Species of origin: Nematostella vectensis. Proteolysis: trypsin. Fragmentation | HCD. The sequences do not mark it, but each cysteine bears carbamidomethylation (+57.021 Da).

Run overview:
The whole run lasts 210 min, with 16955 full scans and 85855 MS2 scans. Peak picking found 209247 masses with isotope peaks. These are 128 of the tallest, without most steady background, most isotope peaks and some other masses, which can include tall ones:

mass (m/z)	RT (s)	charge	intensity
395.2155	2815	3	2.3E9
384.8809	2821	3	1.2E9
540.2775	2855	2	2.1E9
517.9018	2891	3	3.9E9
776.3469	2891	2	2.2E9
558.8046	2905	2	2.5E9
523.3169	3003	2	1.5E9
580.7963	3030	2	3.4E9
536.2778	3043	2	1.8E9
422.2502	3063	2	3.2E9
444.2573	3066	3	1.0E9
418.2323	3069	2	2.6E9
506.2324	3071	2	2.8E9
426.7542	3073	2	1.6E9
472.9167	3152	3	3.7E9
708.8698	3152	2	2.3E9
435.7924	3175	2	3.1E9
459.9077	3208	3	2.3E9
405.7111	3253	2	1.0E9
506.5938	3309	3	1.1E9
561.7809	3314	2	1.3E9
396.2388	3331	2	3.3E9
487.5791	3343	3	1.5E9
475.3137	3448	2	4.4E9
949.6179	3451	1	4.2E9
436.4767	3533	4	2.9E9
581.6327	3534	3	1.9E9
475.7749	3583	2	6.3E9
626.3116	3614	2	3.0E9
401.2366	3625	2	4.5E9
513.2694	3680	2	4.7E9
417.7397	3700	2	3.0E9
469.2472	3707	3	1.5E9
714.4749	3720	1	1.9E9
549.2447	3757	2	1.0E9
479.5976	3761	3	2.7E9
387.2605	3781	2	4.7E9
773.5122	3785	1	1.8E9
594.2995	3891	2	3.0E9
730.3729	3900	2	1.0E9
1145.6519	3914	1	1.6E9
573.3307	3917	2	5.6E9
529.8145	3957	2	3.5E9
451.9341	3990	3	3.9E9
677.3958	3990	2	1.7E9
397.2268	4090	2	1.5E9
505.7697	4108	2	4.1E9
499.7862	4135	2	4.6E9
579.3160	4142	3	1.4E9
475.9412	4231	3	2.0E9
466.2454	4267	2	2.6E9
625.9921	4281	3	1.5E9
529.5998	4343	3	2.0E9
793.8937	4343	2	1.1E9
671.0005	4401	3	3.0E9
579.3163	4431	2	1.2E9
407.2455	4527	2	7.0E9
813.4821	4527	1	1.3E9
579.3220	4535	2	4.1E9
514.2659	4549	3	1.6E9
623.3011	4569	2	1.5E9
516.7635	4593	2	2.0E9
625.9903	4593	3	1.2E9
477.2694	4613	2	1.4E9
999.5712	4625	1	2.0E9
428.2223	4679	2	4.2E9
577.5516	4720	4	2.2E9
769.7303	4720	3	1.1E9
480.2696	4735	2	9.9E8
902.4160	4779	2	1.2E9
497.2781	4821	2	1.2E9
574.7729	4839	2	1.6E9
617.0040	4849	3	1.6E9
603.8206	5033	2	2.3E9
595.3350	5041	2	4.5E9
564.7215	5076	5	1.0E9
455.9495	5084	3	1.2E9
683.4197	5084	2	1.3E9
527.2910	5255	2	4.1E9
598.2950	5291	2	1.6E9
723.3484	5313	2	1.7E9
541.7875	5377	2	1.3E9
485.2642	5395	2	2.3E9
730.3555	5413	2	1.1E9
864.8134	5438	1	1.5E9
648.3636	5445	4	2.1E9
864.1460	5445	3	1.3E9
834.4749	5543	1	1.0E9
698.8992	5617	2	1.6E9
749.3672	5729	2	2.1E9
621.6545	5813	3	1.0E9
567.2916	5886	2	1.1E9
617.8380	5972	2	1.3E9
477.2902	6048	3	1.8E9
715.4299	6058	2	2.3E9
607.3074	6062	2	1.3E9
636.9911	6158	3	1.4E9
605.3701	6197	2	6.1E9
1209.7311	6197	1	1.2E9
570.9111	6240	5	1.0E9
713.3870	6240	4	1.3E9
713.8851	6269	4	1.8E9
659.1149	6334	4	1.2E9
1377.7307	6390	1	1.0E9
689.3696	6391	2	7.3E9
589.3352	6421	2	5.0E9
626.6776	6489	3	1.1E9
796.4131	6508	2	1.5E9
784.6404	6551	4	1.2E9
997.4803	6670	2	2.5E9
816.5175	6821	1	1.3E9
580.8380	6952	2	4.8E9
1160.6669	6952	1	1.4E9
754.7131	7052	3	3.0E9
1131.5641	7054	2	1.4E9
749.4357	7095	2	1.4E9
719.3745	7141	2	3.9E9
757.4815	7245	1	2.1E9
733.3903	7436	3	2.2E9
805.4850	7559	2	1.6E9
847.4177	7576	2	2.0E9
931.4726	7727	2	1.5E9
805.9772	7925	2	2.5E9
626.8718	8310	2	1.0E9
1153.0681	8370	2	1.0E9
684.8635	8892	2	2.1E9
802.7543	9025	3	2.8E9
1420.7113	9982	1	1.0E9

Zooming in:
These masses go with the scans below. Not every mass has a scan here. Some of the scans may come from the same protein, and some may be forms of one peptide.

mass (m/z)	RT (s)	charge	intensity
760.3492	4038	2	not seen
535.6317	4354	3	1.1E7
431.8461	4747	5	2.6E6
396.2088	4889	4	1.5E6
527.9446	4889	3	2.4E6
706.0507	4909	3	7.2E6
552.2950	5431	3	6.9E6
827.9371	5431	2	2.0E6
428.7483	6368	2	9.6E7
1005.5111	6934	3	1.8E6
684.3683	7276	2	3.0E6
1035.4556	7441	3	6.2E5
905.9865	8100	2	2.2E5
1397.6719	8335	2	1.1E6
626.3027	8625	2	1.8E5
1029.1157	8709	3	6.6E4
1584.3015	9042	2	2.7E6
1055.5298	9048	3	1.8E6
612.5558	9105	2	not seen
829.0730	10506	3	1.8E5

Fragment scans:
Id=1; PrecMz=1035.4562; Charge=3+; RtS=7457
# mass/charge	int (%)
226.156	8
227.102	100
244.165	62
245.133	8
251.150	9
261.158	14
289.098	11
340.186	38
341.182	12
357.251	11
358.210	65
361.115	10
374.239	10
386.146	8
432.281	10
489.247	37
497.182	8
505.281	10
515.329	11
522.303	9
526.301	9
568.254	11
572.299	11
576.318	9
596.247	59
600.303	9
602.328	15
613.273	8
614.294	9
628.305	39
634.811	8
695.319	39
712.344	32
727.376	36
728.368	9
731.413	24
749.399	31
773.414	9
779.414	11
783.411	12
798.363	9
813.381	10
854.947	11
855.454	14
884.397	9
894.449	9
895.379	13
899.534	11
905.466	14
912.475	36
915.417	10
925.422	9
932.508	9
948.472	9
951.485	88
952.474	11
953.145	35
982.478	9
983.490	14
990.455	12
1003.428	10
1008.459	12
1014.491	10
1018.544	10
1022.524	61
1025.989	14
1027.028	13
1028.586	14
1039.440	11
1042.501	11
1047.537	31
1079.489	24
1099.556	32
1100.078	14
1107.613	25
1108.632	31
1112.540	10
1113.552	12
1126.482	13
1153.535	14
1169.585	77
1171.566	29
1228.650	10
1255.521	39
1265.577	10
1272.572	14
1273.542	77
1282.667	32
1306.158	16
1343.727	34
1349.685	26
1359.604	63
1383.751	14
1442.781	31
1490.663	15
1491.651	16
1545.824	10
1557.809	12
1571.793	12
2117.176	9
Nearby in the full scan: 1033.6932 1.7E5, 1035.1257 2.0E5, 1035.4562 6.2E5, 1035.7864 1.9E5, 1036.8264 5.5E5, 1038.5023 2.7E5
Top hit: QPCQVVTEDSEPELMSCEAYFLMNPK via the M+2 peak
How sure: 99%
Alternative assignments: none found
Protein: Gamma-glutamylcyclotransferase family protein (NEMVEDRAFT_v1g247277, A7STA6)
Fragment matches: 244.165 is y2; 358.210 is y3; 489.247 is y4; 245.133 is y4++; 602.328 is y5; 749.399 is y6; 912.475 is y7; 983.490 is y8; 1112.540 is y9; 1272.572 is y10; 1359.604 is y11; 1490.663 is y12; 915.417 is y15++; 386.146 is b3; 613.273 is b5; 712.344 is b6; 813.381 is b7; 1273.542 is b11; 226.156 is y2-H2O; 341.182 is y3-NH3; 497.182 is b4-NH3; 596.247 is b5-NH3; 695.319 is b6-NH3; 925.422 is b8-NH3; 1039.440 is b9-H2O; 1126.482 is b10-H2O; 1255.521 is b11-H2O; 340.186 is internal PEL; 361.115 is internal CEA; 1113.552 is y9 isotope

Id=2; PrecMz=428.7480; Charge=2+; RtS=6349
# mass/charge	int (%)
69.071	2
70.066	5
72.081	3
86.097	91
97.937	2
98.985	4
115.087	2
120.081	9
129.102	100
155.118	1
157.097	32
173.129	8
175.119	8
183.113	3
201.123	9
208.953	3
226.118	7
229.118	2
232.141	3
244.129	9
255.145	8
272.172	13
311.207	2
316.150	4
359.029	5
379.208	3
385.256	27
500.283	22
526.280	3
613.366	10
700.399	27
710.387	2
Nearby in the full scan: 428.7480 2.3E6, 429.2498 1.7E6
Top hit: DKEVIPR
How sure: 45%
Alternative assignments: EVDKLPR (10%); something unlisted (45%)
Protein: Uncharacterized protein (NEMVEDRAFT_v1g248425, A7T104), if the peptide is right
Fragment matches, taking the likeliest candidate: 175.119 is y1; 272.172 is y2; 385.256 is y3; 613.366 is y5; 244.129 is b2; 255.145 is y2-NH3; 226.118 is b2-H2O; 201.123 is internal EV-CO; 229.118 is internal EV; 70.066 is Imm-P; 72.081 is Imm-V; 86.097 is Imm-L/I

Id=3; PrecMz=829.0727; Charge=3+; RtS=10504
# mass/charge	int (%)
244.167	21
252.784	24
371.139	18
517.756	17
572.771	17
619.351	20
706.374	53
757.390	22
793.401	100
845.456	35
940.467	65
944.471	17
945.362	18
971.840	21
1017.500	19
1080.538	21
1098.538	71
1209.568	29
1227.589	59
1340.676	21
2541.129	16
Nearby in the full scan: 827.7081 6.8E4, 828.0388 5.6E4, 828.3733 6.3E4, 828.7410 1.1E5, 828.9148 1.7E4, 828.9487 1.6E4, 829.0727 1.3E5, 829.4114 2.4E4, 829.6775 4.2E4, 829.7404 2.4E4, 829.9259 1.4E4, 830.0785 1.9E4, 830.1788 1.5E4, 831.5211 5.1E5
Top hit: TTQGESPKTSSSGHGQHSSRTAVR via the M+2 peak
How sure: 60%
Alternative assignments: something unlisted (40%)
Protein: Uncharacterized protein (NEMVEDRAFT_v1g248425, A7T104), if the peptide is right
Fragment matches: 940.467 is y18++; 1017.500 is b10

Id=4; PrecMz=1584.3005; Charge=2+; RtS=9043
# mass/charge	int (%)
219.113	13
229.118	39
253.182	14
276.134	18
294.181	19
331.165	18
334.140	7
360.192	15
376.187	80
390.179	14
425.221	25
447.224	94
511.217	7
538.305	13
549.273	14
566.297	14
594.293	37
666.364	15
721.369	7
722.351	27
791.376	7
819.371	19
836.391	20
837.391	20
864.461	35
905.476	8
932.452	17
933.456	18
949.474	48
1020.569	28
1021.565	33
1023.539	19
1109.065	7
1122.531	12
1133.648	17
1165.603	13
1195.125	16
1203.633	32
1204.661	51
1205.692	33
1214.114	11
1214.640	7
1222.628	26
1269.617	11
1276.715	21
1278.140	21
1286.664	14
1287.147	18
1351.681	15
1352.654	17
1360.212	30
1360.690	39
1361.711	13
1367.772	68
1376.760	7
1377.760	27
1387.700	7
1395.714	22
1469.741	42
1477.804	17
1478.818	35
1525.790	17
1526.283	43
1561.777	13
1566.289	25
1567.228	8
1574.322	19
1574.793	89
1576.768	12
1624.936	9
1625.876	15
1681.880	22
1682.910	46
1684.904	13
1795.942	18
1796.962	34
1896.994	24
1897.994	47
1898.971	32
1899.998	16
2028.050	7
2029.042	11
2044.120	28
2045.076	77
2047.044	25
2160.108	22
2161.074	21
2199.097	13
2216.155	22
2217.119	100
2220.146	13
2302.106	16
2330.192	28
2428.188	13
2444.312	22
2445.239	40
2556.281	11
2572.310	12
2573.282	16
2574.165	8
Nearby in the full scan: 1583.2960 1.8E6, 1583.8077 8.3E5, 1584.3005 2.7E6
Top hit: DLFAFQNLGDFTN(deam)GFTTAAIRPTGALMFK via the M+2 peak
How sure: 90%
Alternative assignments: none found
Protein: alpha-galactosidase (NEMVEDRAFT_v1g220553, A7T0R0)
Fragment matches: 294.181 is y2; 425.221 is y3; 538.305 is y4; 666.364 is y6; 864.461 is y8; 1020.569 is y9; 1133.648 is y10; 1376.760 is y13; 1477.804 is y14; 1681.880 is y16; 1796.962 is y17; 1897.994 is y18; 2045.076 is y19; 2160.108 is y20; 2217.119 is y21; 1109.065 is y21++; 2330.192 is y22; 1165.603 is y22++; 1222.628 is y23++; 2572.310 is y24; 1286.664 is y24++; 1395.714 is y26++; 1525.790 is y28++; 229.118 is b2; 376.187 is b3; 447.224 is b4; 594.293 is b5; 722.351 is b6; 836.391 is b7; 949.474 is b8; 2302.106 is b21; 2028.050 is y19-NH3; 2199.097 is y21-H2O; 1214.114 is y23-NH3++; 1278.140 is y24-NH3++; 1351.681 is y25-NH3++; 819.371 is b7-NH3; 932.452 is b8-NH3; 566.297 is a5; 1574.793 is precursor-NH3++; 219.113 is internal FA; 276.134 is internal FQ; 390.179 is internal FQN; 837.391 is b7 isotope; 933.456 is b8-NH3 isotope; 1021.565 is y9 isotope; 1377.760 is y13 isotope; 1478.818 is y14 isotope; 1526.283 is y28++ isotope; 2029.042 is y19-NH3 isotope

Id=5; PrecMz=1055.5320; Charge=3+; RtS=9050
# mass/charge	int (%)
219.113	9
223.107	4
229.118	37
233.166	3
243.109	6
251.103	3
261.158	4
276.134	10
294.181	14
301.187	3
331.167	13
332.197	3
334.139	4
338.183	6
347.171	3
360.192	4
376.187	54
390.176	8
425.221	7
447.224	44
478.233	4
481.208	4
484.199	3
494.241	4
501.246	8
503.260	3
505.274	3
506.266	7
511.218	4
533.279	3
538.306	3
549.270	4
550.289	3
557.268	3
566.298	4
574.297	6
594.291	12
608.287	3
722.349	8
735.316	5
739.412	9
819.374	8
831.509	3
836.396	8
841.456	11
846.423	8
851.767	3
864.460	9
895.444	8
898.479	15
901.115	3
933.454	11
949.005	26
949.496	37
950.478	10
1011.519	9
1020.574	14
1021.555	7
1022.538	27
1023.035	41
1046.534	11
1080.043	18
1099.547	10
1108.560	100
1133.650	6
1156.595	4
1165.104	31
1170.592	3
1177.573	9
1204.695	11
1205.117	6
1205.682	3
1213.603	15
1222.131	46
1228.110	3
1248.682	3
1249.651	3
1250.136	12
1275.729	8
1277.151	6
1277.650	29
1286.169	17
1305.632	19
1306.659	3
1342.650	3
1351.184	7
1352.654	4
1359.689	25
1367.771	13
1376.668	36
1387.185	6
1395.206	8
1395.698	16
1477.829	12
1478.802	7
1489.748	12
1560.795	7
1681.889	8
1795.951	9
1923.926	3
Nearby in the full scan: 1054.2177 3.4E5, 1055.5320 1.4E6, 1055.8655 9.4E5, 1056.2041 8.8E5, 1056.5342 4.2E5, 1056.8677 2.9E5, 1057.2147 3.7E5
Top hit: DLFAFQNLGDFTNGFTTAAIRPTGALMFK
How sure: 99%
Alternative assignments: none found
Protein: alpha-galactosidase (NEMVEDRAFT_v1g220553, A7T0R0)
Fragment matches: 294.181 is y2; 425.221 is y3; 538.306 is y4; 864.460 is y8; 1020.574 is y9; 1133.650 is y10; 1204.695 is y11; 1275.729 is y12; 1477.829 is y14; 739.412 is y14++; 1681.889 is y16; 841.456 is y16++; 1795.951 is y17; 898.479 is y17++; 949.005 is y18++; 1022.538 is y19++; 1080.043 is y20++; 1108.560 is y21++; 1165.104 is y22++; 1222.131 is y23++; 1286.169 is y24++; 1359.689 is y25++; 1395.206 is y26++; 229.118 is b2; 376.187 is b3; 447.224 is b4; 594.291 is b5; 722.349 is b6; 836.396 is b7; 1099.547 is y21-H2O++; 1156.595 is y22-NH3++; 1213.603 is y23-NH3++; 1277.151 is y24-H2O++; 1277.650 is y24-NH3++; 1351.184 is y25-NH3++; 819.374 is b7-NH3; 1305.632 is b25-NH3++; 566.298 is a5; 219.113 is internal FA; 233.166 is internal LF-CO; 243.109 is internal QN; 261.158 is internal LF; 276.134 is internal FQ; 332.197 is internal LFA; 347.171 is internal AFQ; 390.176 is internal FQN; 494.241 is internal FAFQ; 503.260 is internal FQNL; 1023.035 is y19++ isotope; 1395.698 is y26++ isotope
Probable second peptide in the scan: AMSCTAIAQMLSTMLYYR (2+), giving 338.183 is y2; 501.246 is y3; 735.316 is b7; 846.423 is y6; 933.454 is y7; 1046.534 is y8; 1177.573 is y9; 1376.668 is y11; 1489.748 is y12; 1560.795 is y13

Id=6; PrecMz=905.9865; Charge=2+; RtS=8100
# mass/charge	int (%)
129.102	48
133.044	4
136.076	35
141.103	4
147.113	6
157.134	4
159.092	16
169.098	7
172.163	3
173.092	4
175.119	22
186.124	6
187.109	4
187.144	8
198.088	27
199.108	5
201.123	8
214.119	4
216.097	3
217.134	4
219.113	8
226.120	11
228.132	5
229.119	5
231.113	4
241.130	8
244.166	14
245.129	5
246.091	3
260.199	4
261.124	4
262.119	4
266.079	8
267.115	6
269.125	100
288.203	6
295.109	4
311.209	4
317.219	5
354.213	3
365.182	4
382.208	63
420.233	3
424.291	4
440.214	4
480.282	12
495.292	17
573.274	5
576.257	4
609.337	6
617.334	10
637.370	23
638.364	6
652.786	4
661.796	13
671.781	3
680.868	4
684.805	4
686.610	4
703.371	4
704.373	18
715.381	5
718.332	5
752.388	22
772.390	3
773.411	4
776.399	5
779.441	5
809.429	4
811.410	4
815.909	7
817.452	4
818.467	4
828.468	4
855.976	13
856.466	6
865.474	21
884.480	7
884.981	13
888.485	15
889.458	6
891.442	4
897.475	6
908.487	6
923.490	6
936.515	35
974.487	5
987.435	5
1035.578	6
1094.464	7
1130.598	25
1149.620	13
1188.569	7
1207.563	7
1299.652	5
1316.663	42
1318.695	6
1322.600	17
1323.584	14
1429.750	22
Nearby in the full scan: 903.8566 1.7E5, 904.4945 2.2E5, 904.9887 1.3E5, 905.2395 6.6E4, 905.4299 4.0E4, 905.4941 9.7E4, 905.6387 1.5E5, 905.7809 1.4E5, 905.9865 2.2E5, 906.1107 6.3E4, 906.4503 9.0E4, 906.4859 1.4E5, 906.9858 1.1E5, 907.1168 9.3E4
Top hit: (carb)-GPALLWNQALSHYGKI
How sure: 90%
Alternative assignments: none found
Protein: ATP synthase YMF19-like N-terminal domain-containing protein (NEMVEDRAFT_v1g201160, A7RRS9)
Fragment matches: 260.199 is y2; 317.219 is y3; 480.282 is y4; 617.334 is y5; 704.373 is y6; 817.452 is y7; 888.485 is y8; 1130.598 is y10; 1316.663 is y11; 1429.750 is y12; 715.381 is y12++; 855.976 is y15++; 198.088 is b2; 269.125 is b3; 382.208 is b4; 495.292 is b5; 923.490 is b8; 776.399 is b14++; 1299.652 is y11-NH3; 241.130 is a3; 354.213 is a4; 897.475 is precursor-NH3++; 141.103 is internal PA-CO; 169.098 is internal PA; 186.124 is internal GK; 201.123 is internal LS; 136.076 is Imm-Y; 159.092 is Imm-W

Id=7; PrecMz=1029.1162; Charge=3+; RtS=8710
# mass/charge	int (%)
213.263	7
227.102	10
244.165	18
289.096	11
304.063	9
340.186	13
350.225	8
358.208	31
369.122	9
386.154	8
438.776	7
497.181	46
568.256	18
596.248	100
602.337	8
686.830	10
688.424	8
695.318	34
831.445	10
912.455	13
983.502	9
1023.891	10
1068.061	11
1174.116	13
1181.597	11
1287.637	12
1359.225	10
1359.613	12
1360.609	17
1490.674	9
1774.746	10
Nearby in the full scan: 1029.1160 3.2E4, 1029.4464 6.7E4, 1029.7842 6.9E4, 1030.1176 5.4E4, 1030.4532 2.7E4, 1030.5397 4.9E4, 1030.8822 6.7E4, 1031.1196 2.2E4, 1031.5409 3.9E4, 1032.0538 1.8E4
Top hit: (pyro)-QPCQVVTEDSEPELMSCEAYFLMNPK
How sure: 90%
Alternative assignments: none found
Protein: Gamma-glutamylcyclotransferase family protein (NEMVEDRAFT_v1g247277, A7STA6)
Fragment matches: 244.165 is y2; 358.208 is y3; 602.337 is y5; 912.455 is y7; 983.502 is y8; 1359.613 is y11; 369.122 is b3; 497.181 is b4; 596.248 is b5; 695.318 is b6; 568.256 is a5; 227.102 is internal EP; 289.096 is internal CQ; 340.186 is internal PEL; 1360.609 is y11 isotope

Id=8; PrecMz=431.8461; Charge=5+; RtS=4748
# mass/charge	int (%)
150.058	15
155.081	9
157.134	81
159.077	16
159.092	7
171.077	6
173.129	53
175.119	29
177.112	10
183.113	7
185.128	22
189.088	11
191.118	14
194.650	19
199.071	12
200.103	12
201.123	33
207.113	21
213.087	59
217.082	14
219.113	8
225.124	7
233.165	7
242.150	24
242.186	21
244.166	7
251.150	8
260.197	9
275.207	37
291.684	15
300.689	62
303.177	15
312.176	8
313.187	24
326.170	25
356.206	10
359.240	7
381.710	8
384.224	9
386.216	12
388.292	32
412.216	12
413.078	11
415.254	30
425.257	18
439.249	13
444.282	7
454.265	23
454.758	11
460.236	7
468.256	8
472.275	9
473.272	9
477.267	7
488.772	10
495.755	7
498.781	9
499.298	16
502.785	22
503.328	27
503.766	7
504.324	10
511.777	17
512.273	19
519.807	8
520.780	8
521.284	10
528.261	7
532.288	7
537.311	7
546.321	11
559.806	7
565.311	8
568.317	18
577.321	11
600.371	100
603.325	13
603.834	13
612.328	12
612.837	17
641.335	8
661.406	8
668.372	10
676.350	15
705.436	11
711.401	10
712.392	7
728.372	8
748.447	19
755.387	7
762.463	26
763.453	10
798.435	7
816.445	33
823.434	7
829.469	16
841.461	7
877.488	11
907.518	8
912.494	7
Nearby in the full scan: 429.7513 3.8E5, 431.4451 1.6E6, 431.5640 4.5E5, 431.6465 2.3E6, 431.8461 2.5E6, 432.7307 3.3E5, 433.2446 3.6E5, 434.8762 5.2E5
Top hit: ALQALKDHFLSLSEPDIKK via the M+2 peak
How sure: 99%
Alternative assignments: none found
Protein: Inosine triphosphate pyrophosphatase (v1g163483, A7RWC9)
Fragment matches: 275.207 is y2; 388.292 is y3; 194.650 is y3++; 600.371 is y5; 300.689 is y5++; 816.445 is y7; 185.128 is b2; 313.187 is b3; 384.224 is b4; 877.488 is b8; 439.249 is b8++; 612.837 is b11++; 291.684 is y5-H2O++; 711.401 is y6-H2O; 712.392 is y6-NH3; 356.206 is y6-H2O++; 798.435 is y7-H2O; 603.834 is b11-H2O++; 157.134 is a2; 326.170 is internal PDI; 454.265 is internal PDIK

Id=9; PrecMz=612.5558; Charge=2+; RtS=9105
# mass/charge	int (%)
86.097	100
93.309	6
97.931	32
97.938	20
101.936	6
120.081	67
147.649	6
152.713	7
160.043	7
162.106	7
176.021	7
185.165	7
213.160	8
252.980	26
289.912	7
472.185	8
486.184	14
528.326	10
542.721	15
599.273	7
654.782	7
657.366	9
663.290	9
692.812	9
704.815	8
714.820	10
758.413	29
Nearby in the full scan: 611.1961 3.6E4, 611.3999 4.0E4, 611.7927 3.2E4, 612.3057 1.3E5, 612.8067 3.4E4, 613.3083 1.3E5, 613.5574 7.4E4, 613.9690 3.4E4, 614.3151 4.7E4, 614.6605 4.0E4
Top hit: unknown

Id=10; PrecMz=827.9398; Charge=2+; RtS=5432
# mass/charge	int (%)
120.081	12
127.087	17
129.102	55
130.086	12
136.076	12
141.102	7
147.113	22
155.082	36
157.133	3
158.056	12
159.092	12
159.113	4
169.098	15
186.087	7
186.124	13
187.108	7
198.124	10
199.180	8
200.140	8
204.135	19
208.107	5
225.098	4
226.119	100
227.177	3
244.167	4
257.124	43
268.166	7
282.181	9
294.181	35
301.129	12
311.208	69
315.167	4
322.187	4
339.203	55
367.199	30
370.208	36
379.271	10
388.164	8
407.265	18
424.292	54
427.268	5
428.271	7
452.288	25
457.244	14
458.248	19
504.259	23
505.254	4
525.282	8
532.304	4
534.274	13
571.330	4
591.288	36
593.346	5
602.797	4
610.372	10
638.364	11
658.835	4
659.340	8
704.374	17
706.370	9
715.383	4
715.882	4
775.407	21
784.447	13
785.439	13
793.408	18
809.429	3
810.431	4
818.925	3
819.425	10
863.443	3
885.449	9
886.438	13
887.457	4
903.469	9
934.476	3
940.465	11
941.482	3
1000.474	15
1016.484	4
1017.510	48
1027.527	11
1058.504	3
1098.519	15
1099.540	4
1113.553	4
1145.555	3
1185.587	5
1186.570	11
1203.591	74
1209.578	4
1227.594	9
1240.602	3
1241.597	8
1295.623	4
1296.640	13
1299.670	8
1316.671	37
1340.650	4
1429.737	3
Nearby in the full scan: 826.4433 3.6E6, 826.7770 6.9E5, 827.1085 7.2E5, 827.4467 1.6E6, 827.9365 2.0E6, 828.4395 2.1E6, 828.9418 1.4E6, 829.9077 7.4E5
Top hit: GPALLWNQALSHYGK
How sure: 99%
Alternative assignments: none found
Protein: ATP synthase YMF19-like N-terminal domain-containing protein (NEMVEDRAFT_v1g201160, A7RRS9)
Fragment matches: 147.113 is y1; 204.135 is y2; 367.199 is y3; 504.259 is y4; 591.288 is y5; 704.374 is y6; 775.407 is y7; 903.469 is y8; 1017.510 is y9; 1203.591 is y10; 1316.671 is y11; 658.835 is y11++; 715.383 is y12++; 155.082 is b2; 226.119 is b3; 339.203 is b4; 452.288 is b5; 638.364 is b6; 129.102 is y1-H2O; 130.086 is y1-NH3; 186.124 is y2-H2O; 187.108 is y2-NH3; 885.449 is y8-H2O; 886.438 is y8-NH3; 1000.474 is y9-NH3; 1185.587 is y10-H2O; 1186.570 is y10-NH3; 706.370 is y12-H2O++; 208.107 is b3-H2O; 863.443 is b8-NH3; 934.476 is b9-NH3; 127.087 is a2; 198.124 is a3; 311.208 is a4; 424.292 is a5; 610.372 is a6; 818.925 is precursor-H2O++; 819.425 is precursor-NH3++; 141.102 is internal PA-CO; 169.098 is internal PA; 199.180 is internal LL-CO; 225.098 is internal SH; 227.177 is internal LL; 282.181 is internal PAL; 301.129 is internal WN; 388.164 is internal SHY; 136.076 is Imm-Y; 159.092 is Imm-W; 715.882 is y12++ isotope

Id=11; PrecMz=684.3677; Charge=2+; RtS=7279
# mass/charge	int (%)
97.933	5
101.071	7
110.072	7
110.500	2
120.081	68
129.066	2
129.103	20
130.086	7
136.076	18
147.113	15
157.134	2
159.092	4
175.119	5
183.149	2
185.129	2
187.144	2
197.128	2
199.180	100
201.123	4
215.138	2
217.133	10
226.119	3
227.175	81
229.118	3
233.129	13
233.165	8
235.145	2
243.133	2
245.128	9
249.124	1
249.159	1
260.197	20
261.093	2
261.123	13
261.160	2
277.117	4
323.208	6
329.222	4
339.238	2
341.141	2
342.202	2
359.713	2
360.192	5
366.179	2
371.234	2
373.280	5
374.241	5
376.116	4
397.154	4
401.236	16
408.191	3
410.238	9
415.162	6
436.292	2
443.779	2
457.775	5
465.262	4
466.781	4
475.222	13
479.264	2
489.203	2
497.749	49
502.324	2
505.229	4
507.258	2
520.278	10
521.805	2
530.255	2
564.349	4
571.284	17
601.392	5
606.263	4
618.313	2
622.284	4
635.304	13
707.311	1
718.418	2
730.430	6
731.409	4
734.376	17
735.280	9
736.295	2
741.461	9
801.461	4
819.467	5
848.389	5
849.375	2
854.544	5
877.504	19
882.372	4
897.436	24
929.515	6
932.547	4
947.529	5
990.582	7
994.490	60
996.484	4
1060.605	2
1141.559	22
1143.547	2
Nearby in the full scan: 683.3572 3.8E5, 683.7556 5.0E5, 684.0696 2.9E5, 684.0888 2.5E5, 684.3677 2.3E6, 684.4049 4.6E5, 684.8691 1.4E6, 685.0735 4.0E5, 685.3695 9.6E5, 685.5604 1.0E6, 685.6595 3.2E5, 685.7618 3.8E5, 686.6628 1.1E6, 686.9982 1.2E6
Top hit: LIFPYVDMELK
How sure: 99%
Alternative assignments: none found
Protein: Isocitrate dehydrogenase [NADP] (NEMVEDRAFT_v1g185113, A7S378)
Fragment matches: 147.113 is y1; 260.197 is y2; 520.278 is y4; 635.304 is y5; 734.376 is y6; 897.436 is y7; 994.490 is y8; 497.749 is y8++; 1141.559 is y9; 571.284 is y9++; 227.175 is b2; 374.241 is b3; 129.103 is y1-H2O; 130.086 is y1-NH3; 199.180 is a2; 215.138 is internal EL-CO; 217.133 is internal FP-CO; 233.129 is internal PY-CO; 233.165 is internal IF-CO; 243.133 is internal EL; 245.128 is internal FP; 261.123 is internal PY; 261.160 is internal IF; 360.192 is internal PYV; 376.116 is internal DME; 408.191 is internal FPY; 475.222 is internal PYVD; 489.203 is internal DMEL; 507.258 is internal FPYV; 606.263 is internal PYVDM; 120.081 is Imm-F; 136.076 is Imm-Y

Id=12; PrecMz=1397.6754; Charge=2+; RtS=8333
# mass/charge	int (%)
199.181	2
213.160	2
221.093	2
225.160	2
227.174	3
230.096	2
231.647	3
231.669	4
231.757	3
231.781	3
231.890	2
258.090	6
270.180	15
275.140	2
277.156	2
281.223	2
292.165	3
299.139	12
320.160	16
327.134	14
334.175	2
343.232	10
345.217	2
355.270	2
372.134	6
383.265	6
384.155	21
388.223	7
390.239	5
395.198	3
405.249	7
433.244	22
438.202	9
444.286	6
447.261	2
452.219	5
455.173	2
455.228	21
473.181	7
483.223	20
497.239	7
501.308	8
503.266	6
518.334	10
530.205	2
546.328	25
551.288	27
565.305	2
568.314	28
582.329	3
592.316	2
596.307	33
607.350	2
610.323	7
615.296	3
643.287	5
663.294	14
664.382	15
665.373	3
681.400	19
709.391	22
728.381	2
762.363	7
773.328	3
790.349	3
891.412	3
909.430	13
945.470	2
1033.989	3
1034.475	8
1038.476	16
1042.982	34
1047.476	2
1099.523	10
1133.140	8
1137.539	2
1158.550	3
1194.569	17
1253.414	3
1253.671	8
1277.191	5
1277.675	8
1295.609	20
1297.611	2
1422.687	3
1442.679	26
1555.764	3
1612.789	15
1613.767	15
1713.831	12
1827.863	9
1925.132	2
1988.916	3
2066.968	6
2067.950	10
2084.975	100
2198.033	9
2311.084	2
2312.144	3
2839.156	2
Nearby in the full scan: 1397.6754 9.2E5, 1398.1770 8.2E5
Top hit: YYGVLLPCNTGLFTGVEFVCCPVK via the M+1 peak
How sure: 99%
Alternative assignments: none found
Protein: Uncharacterized protein (NEMVEDRAFT_v1g181774, A7RTM2)
Fragment matches: 343.232 is y3; 503.266 is y4; 663.294 is y5; 762.363 is y6; 909.430 is y7; 1038.476 is y8; 1137.539 is y9; 1194.569 is y10; 1295.609 is y11; 1442.679 is y12; 1555.764 is y13; 1612.789 is y14; 1713.831 is y15; 1827.863 is y16; 2084.975 is y18; 1042.982 is y18++; 2198.033 is y19; 1099.523 is y19++; 327.134 is b2; 384.155 is b3; 483.223 is b4; 596.307 is b5; 709.391 is b6; 1034.475 is y18-NH3++; 299.139 is a2; 455.228 is a4; 568.314 is a5; 681.400 is a6; 199.181 is internal LL-CO; 213.160 is internal VL; 221.093 is internal YG; 227.174 is internal LL; 230.096 is internal PC-CO; 258.090 is internal PC; 270.180 is internal GVL; 320.160 is internal YGV; 372.134 is internal PCN; 383.265 is internal GVLL; 433.244 is internal YGVL; 473.181 is internal PCNT; 530.205 is internal PCNTG; 643.287 is internal PCNTGL

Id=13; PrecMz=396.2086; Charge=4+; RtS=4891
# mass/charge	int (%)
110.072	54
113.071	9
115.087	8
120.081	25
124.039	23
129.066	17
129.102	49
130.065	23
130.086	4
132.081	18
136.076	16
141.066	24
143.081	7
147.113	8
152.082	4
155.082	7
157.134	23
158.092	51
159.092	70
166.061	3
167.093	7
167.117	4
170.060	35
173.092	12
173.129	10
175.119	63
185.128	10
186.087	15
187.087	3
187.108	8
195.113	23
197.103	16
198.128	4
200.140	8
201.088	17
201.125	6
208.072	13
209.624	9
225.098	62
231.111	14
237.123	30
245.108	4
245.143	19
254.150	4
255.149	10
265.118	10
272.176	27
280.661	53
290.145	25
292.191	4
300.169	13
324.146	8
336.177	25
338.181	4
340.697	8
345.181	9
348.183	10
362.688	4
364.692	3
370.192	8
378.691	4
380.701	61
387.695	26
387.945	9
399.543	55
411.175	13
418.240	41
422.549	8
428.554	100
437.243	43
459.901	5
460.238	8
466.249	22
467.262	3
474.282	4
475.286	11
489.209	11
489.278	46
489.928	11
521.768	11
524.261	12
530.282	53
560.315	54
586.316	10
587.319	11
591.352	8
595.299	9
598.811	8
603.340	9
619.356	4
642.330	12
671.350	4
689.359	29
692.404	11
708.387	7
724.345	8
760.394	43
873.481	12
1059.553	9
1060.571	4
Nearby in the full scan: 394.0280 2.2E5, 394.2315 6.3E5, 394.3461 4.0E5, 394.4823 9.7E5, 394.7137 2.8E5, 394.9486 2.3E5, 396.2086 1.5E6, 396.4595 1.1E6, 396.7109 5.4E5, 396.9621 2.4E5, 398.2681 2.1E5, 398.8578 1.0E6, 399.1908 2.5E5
Top hit: NALSHWLAEAAKDR
How sure: 99%
Alternative assignments: none found
Protein: Nuclear pore complex protein Nup98-Nup96 (NEMVEDRAFT_v1g103213, A7S3D3)
Fragment matches: 175.119 is y1; 290.145 is y2; 418.240 is y3; 209.624 is y3++; 489.278 is y4; 245.143 is y4++; 560.315 is y5; 280.661 is y5++; 689.359 is y6; 345.181 is y6++; 760.394 is y7; 380.701 is y7++; 873.481 is y8; 437.243 is y8++; 1059.553 is y9; 530.282 is y9++; 598.811 is y10++; 399.543 is y10+++; 642.330 is y11++; 428.554 is y11+++; 466.249 is y12+++; 489.928 is y13+++; 186.087 is b2; 671.350 is y6-H2O; 336.177 is y6-H2O++; 521.768 is y9-NH3++; 158.092 is a2; 115.087 is internal AA-CO; 143.081 is internal AA; 157.134 is internal AL-CO; 173.092 is internal AE-CO; 173.129 is internal LS-CO; 185.128 is internal AL; 197.103 is internal SH-CO; 200.140 is internal AK; 201.088 is internal AE; 201.125 is internal LS; 225.098 is internal SH; 272.176 is internal WL-CO; 300.169 is internal WL; 324.146 is internal HW; 338.181 is internal LSH; 411.175 is internal SHW; 524.261 is internal LSHW; 110.072 is Imm-H; 159.092 is Imm-W

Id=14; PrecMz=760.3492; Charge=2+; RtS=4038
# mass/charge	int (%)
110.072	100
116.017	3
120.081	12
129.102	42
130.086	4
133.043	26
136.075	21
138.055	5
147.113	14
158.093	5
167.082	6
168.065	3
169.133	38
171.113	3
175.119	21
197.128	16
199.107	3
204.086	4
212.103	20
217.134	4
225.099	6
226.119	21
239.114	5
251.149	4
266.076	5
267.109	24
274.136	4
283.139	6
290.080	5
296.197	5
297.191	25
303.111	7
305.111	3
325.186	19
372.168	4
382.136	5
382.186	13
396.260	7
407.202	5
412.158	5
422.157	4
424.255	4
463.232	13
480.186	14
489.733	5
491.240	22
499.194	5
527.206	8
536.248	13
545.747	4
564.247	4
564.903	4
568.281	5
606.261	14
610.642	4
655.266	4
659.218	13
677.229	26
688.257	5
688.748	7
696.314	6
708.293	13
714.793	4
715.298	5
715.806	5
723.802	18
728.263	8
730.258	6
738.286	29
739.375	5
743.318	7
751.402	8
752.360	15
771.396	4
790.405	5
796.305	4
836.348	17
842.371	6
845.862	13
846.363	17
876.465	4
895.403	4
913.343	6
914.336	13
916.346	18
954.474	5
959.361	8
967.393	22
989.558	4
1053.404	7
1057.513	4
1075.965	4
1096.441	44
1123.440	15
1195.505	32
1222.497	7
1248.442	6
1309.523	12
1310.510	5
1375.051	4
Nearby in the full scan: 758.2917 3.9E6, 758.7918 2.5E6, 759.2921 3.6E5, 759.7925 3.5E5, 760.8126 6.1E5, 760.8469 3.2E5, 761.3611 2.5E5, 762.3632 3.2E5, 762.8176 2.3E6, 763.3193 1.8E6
Top hit: AGPVVEMQGDEMTR
How sure: 99%
Alternative assignments: none found
Protein: Isocitrate dehydrogenase [NADP] (NEMVEDRAFT_v1g185113, A7S378)
Fragment matches: 175.119 is y1; 407.202 is y3; 536.248 is y4; 708.293 is y6; 836.348 is y7; 967.393 is y8; 1096.441 is y9; 1195.505 is y10; 696.314 is y12++; 226.119 is b3; 325.186 is b4; 424.255 is b5; 158.093 is y1-NH3; 297.191 is a4; 396.260 is a5

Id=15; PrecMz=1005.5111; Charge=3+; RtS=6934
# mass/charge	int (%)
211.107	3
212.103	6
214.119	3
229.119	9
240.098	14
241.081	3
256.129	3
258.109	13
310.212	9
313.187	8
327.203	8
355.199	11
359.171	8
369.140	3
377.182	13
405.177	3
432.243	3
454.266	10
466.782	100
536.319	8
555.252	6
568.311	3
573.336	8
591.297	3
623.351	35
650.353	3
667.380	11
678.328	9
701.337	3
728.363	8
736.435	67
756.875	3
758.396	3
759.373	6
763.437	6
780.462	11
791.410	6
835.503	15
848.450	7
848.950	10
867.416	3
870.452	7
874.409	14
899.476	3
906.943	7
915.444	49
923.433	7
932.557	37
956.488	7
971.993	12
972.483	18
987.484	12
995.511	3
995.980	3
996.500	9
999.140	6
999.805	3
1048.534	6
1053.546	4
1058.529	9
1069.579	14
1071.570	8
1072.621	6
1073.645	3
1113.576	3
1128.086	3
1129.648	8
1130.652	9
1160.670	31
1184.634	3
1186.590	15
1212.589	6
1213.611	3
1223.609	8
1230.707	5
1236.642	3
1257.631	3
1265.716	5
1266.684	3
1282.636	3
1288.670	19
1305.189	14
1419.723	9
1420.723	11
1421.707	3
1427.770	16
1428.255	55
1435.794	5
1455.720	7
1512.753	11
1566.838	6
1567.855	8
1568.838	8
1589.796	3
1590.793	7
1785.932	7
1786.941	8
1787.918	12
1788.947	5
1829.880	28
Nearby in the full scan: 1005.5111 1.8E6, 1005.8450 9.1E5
Top hit: EAGFPTGVVNVLPGYGPTAGAAISSHMGIDK via the M+1 peak
How sure: 90%
Alternative assignments: none found
Protein: Aldehyde dehydrogenase domain-containing protein (NEMVEDRAFT_v1g245626, A7SJA5)
Fragment matches: 432.243 is y4; 874.409 is y8; 987.484 is y9; 1058.529 is y10; 1186.590 is y12; 1257.631 is y13; 1455.720 is y15; 728.363 is y15++; 1512.753 is y16; 756.875 is y16++; 1829.880 is y19; 915.444 is y19++; 971.993 is y20++; 1128.086 is y23++; 1305.189 is y27++; 258.109 is b3; 405.177 is b4; 759.373 is b8; 972.483 is b10; 1184.634 is b12; 906.943 is y19-NH3++; 240.098 is b3-H2O; 1053.546 is b11-H2O; 1282.636 is b27-H2O++; 377.182 is a4; 256.129 is internal PTG; 310.212 is internal VLP; 313.187 is internal VVN; 327.203 is internal NVL; 355.199 is internal PTGV; 454.266 is internal PTGVV; 568.311 is internal PTGVVN

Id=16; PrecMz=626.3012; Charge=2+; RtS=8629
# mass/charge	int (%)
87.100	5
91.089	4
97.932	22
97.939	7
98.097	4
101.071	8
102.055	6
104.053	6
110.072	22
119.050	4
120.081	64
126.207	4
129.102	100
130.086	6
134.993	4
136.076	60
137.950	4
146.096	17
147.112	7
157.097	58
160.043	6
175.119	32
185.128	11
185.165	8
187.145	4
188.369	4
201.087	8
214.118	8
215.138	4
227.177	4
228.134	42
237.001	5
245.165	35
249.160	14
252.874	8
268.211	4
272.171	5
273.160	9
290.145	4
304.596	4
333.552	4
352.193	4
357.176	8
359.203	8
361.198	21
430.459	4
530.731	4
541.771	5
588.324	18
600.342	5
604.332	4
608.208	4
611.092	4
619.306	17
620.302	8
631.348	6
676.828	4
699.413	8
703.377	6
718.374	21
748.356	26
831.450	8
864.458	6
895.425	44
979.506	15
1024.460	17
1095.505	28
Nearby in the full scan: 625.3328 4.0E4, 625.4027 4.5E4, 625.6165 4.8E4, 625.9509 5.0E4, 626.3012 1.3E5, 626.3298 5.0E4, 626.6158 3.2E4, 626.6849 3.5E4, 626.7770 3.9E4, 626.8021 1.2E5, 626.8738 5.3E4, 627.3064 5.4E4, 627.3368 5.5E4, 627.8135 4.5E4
Top hit: (carb)-IAEFCNLWR
How sure: 85%
Alternative assignments: something unlisted (15%)
Protein: alpha-galactosidase (NEMVEDRAFT_v1g220553, A7T0R0)
Fragment matches: 175.119 is y1; 361.198 is y2; 588.324 is y4; 748.356 is y5; 895.425 is y6; 1024.460 is y7; 1095.505 is y8; 157.097 is b1; 228.134 is b2; 357.176 is b3; 129.102 is a1; 201.087 is internal AE; 102.055 is Imm-E; 120.081 is Imm-F

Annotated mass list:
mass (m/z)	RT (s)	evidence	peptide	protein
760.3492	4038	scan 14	AGPVVEMQGDEMTR	Isocitrate dehydrogenase [NADP] (A7S378)
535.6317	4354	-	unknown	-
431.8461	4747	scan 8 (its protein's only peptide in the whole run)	ALQALKDHFLSLSEPDIKK via the M+2 peak	v1g163483 (rests on one peptide)
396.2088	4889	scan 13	NALSHWLAEAAKDR	Nuclear pore complex protein Nup98-Nup96 (A7S3D3)
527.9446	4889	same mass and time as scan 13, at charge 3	NALSHWLAEAAKDR	Nuclear pore complex protein Nup98-Nup96 (A7S3D3)
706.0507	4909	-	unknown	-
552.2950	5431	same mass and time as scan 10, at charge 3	GPALLWNQALSHYGK	ATP synthase YMF19-like N-terminal domain-containing protein (A7RRS9)
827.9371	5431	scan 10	GPALLWNQALSHYGK	ATP synthase YMF19-like N-terminal domain-containing protein (A7RRS9)
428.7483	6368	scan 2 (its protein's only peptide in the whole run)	DKEVIPR (only a guess)	Uncharacterized protein (A7T104), if the peptide is right (rests on one peptide)
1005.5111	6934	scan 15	EAGFPTGVVNVLPGYGPTAGAAISSHMGIDK via the M+1 peak	Aldehyde dehydrogenase domain-containing protein (A7SJA5)
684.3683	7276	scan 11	LIFPYVDMELK	Isocitrate dehydrogenase [NADP] (A7S378)
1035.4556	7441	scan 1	QPCQVVTEDSEPELMSCEAYFLMNPK via the M+2 peak	Gamma-glutamylcyclotransferase family protein (A7STA6)
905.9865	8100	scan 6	(carb)-GPALLWNQALSHYGKI	ATP synthase YMF19-like N-terminal domain-containing protein (A7RRS9)
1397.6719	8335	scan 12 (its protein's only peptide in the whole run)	YYGVLLPCNTGLFTGVEFVCCPVK via the M+1 peak	Uncharacterized protein (A7RTM2) (rests on one peptide)
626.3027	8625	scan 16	(carb)-IAEFCNLWR	alpha-galactosidase (A7T0R0)
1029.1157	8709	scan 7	(pyro)-QPCQVVTEDSEPELMSCEAYFLMNPK	Gamma-glutamylcyclotransferase family protein (A7STA6)
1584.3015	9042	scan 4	DLFAFQNLGDFTN(deam)GFTTAAIRPTGALMFK via the M+2 peak	alpha-galactosidase (A7T0R0)
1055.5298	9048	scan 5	DLFAFQNLGDFTNGFTTAAIRPTGALMFK	alpha-galactosidase (A7T0R0)
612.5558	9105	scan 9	unknown	-
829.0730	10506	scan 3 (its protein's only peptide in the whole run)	TTQGESPKTSSSGHGQHSSRTAVR via the M+2 peak (uncertain)	Uncharacterized protein (A7T104), if the peptide is right (rests on one peptide)

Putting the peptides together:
- Scans 4, 5 and 16: 2 peptides of alpha-galactosidase (NEMVEDRAFT_v1g220553, A7T0R0). These scans cover residues 6-14 and 156-184 of its 190 residues.
- Scans 6 and 10: 2 peptides of ATP synthase YMF19-like N-terminal domain-containing protein (NEMVEDRAFT_v1g201160, A7RRS9). These scans cover residues 62-77 of its 77 residues.
- Scans 11 and 14: 2 peptides of Isocitrate dehydrogenase [NADP] (NEMVEDRAFT_v1g185113, A7S378). These scans cover residues 6-19 and 29-39 of its 411 residues.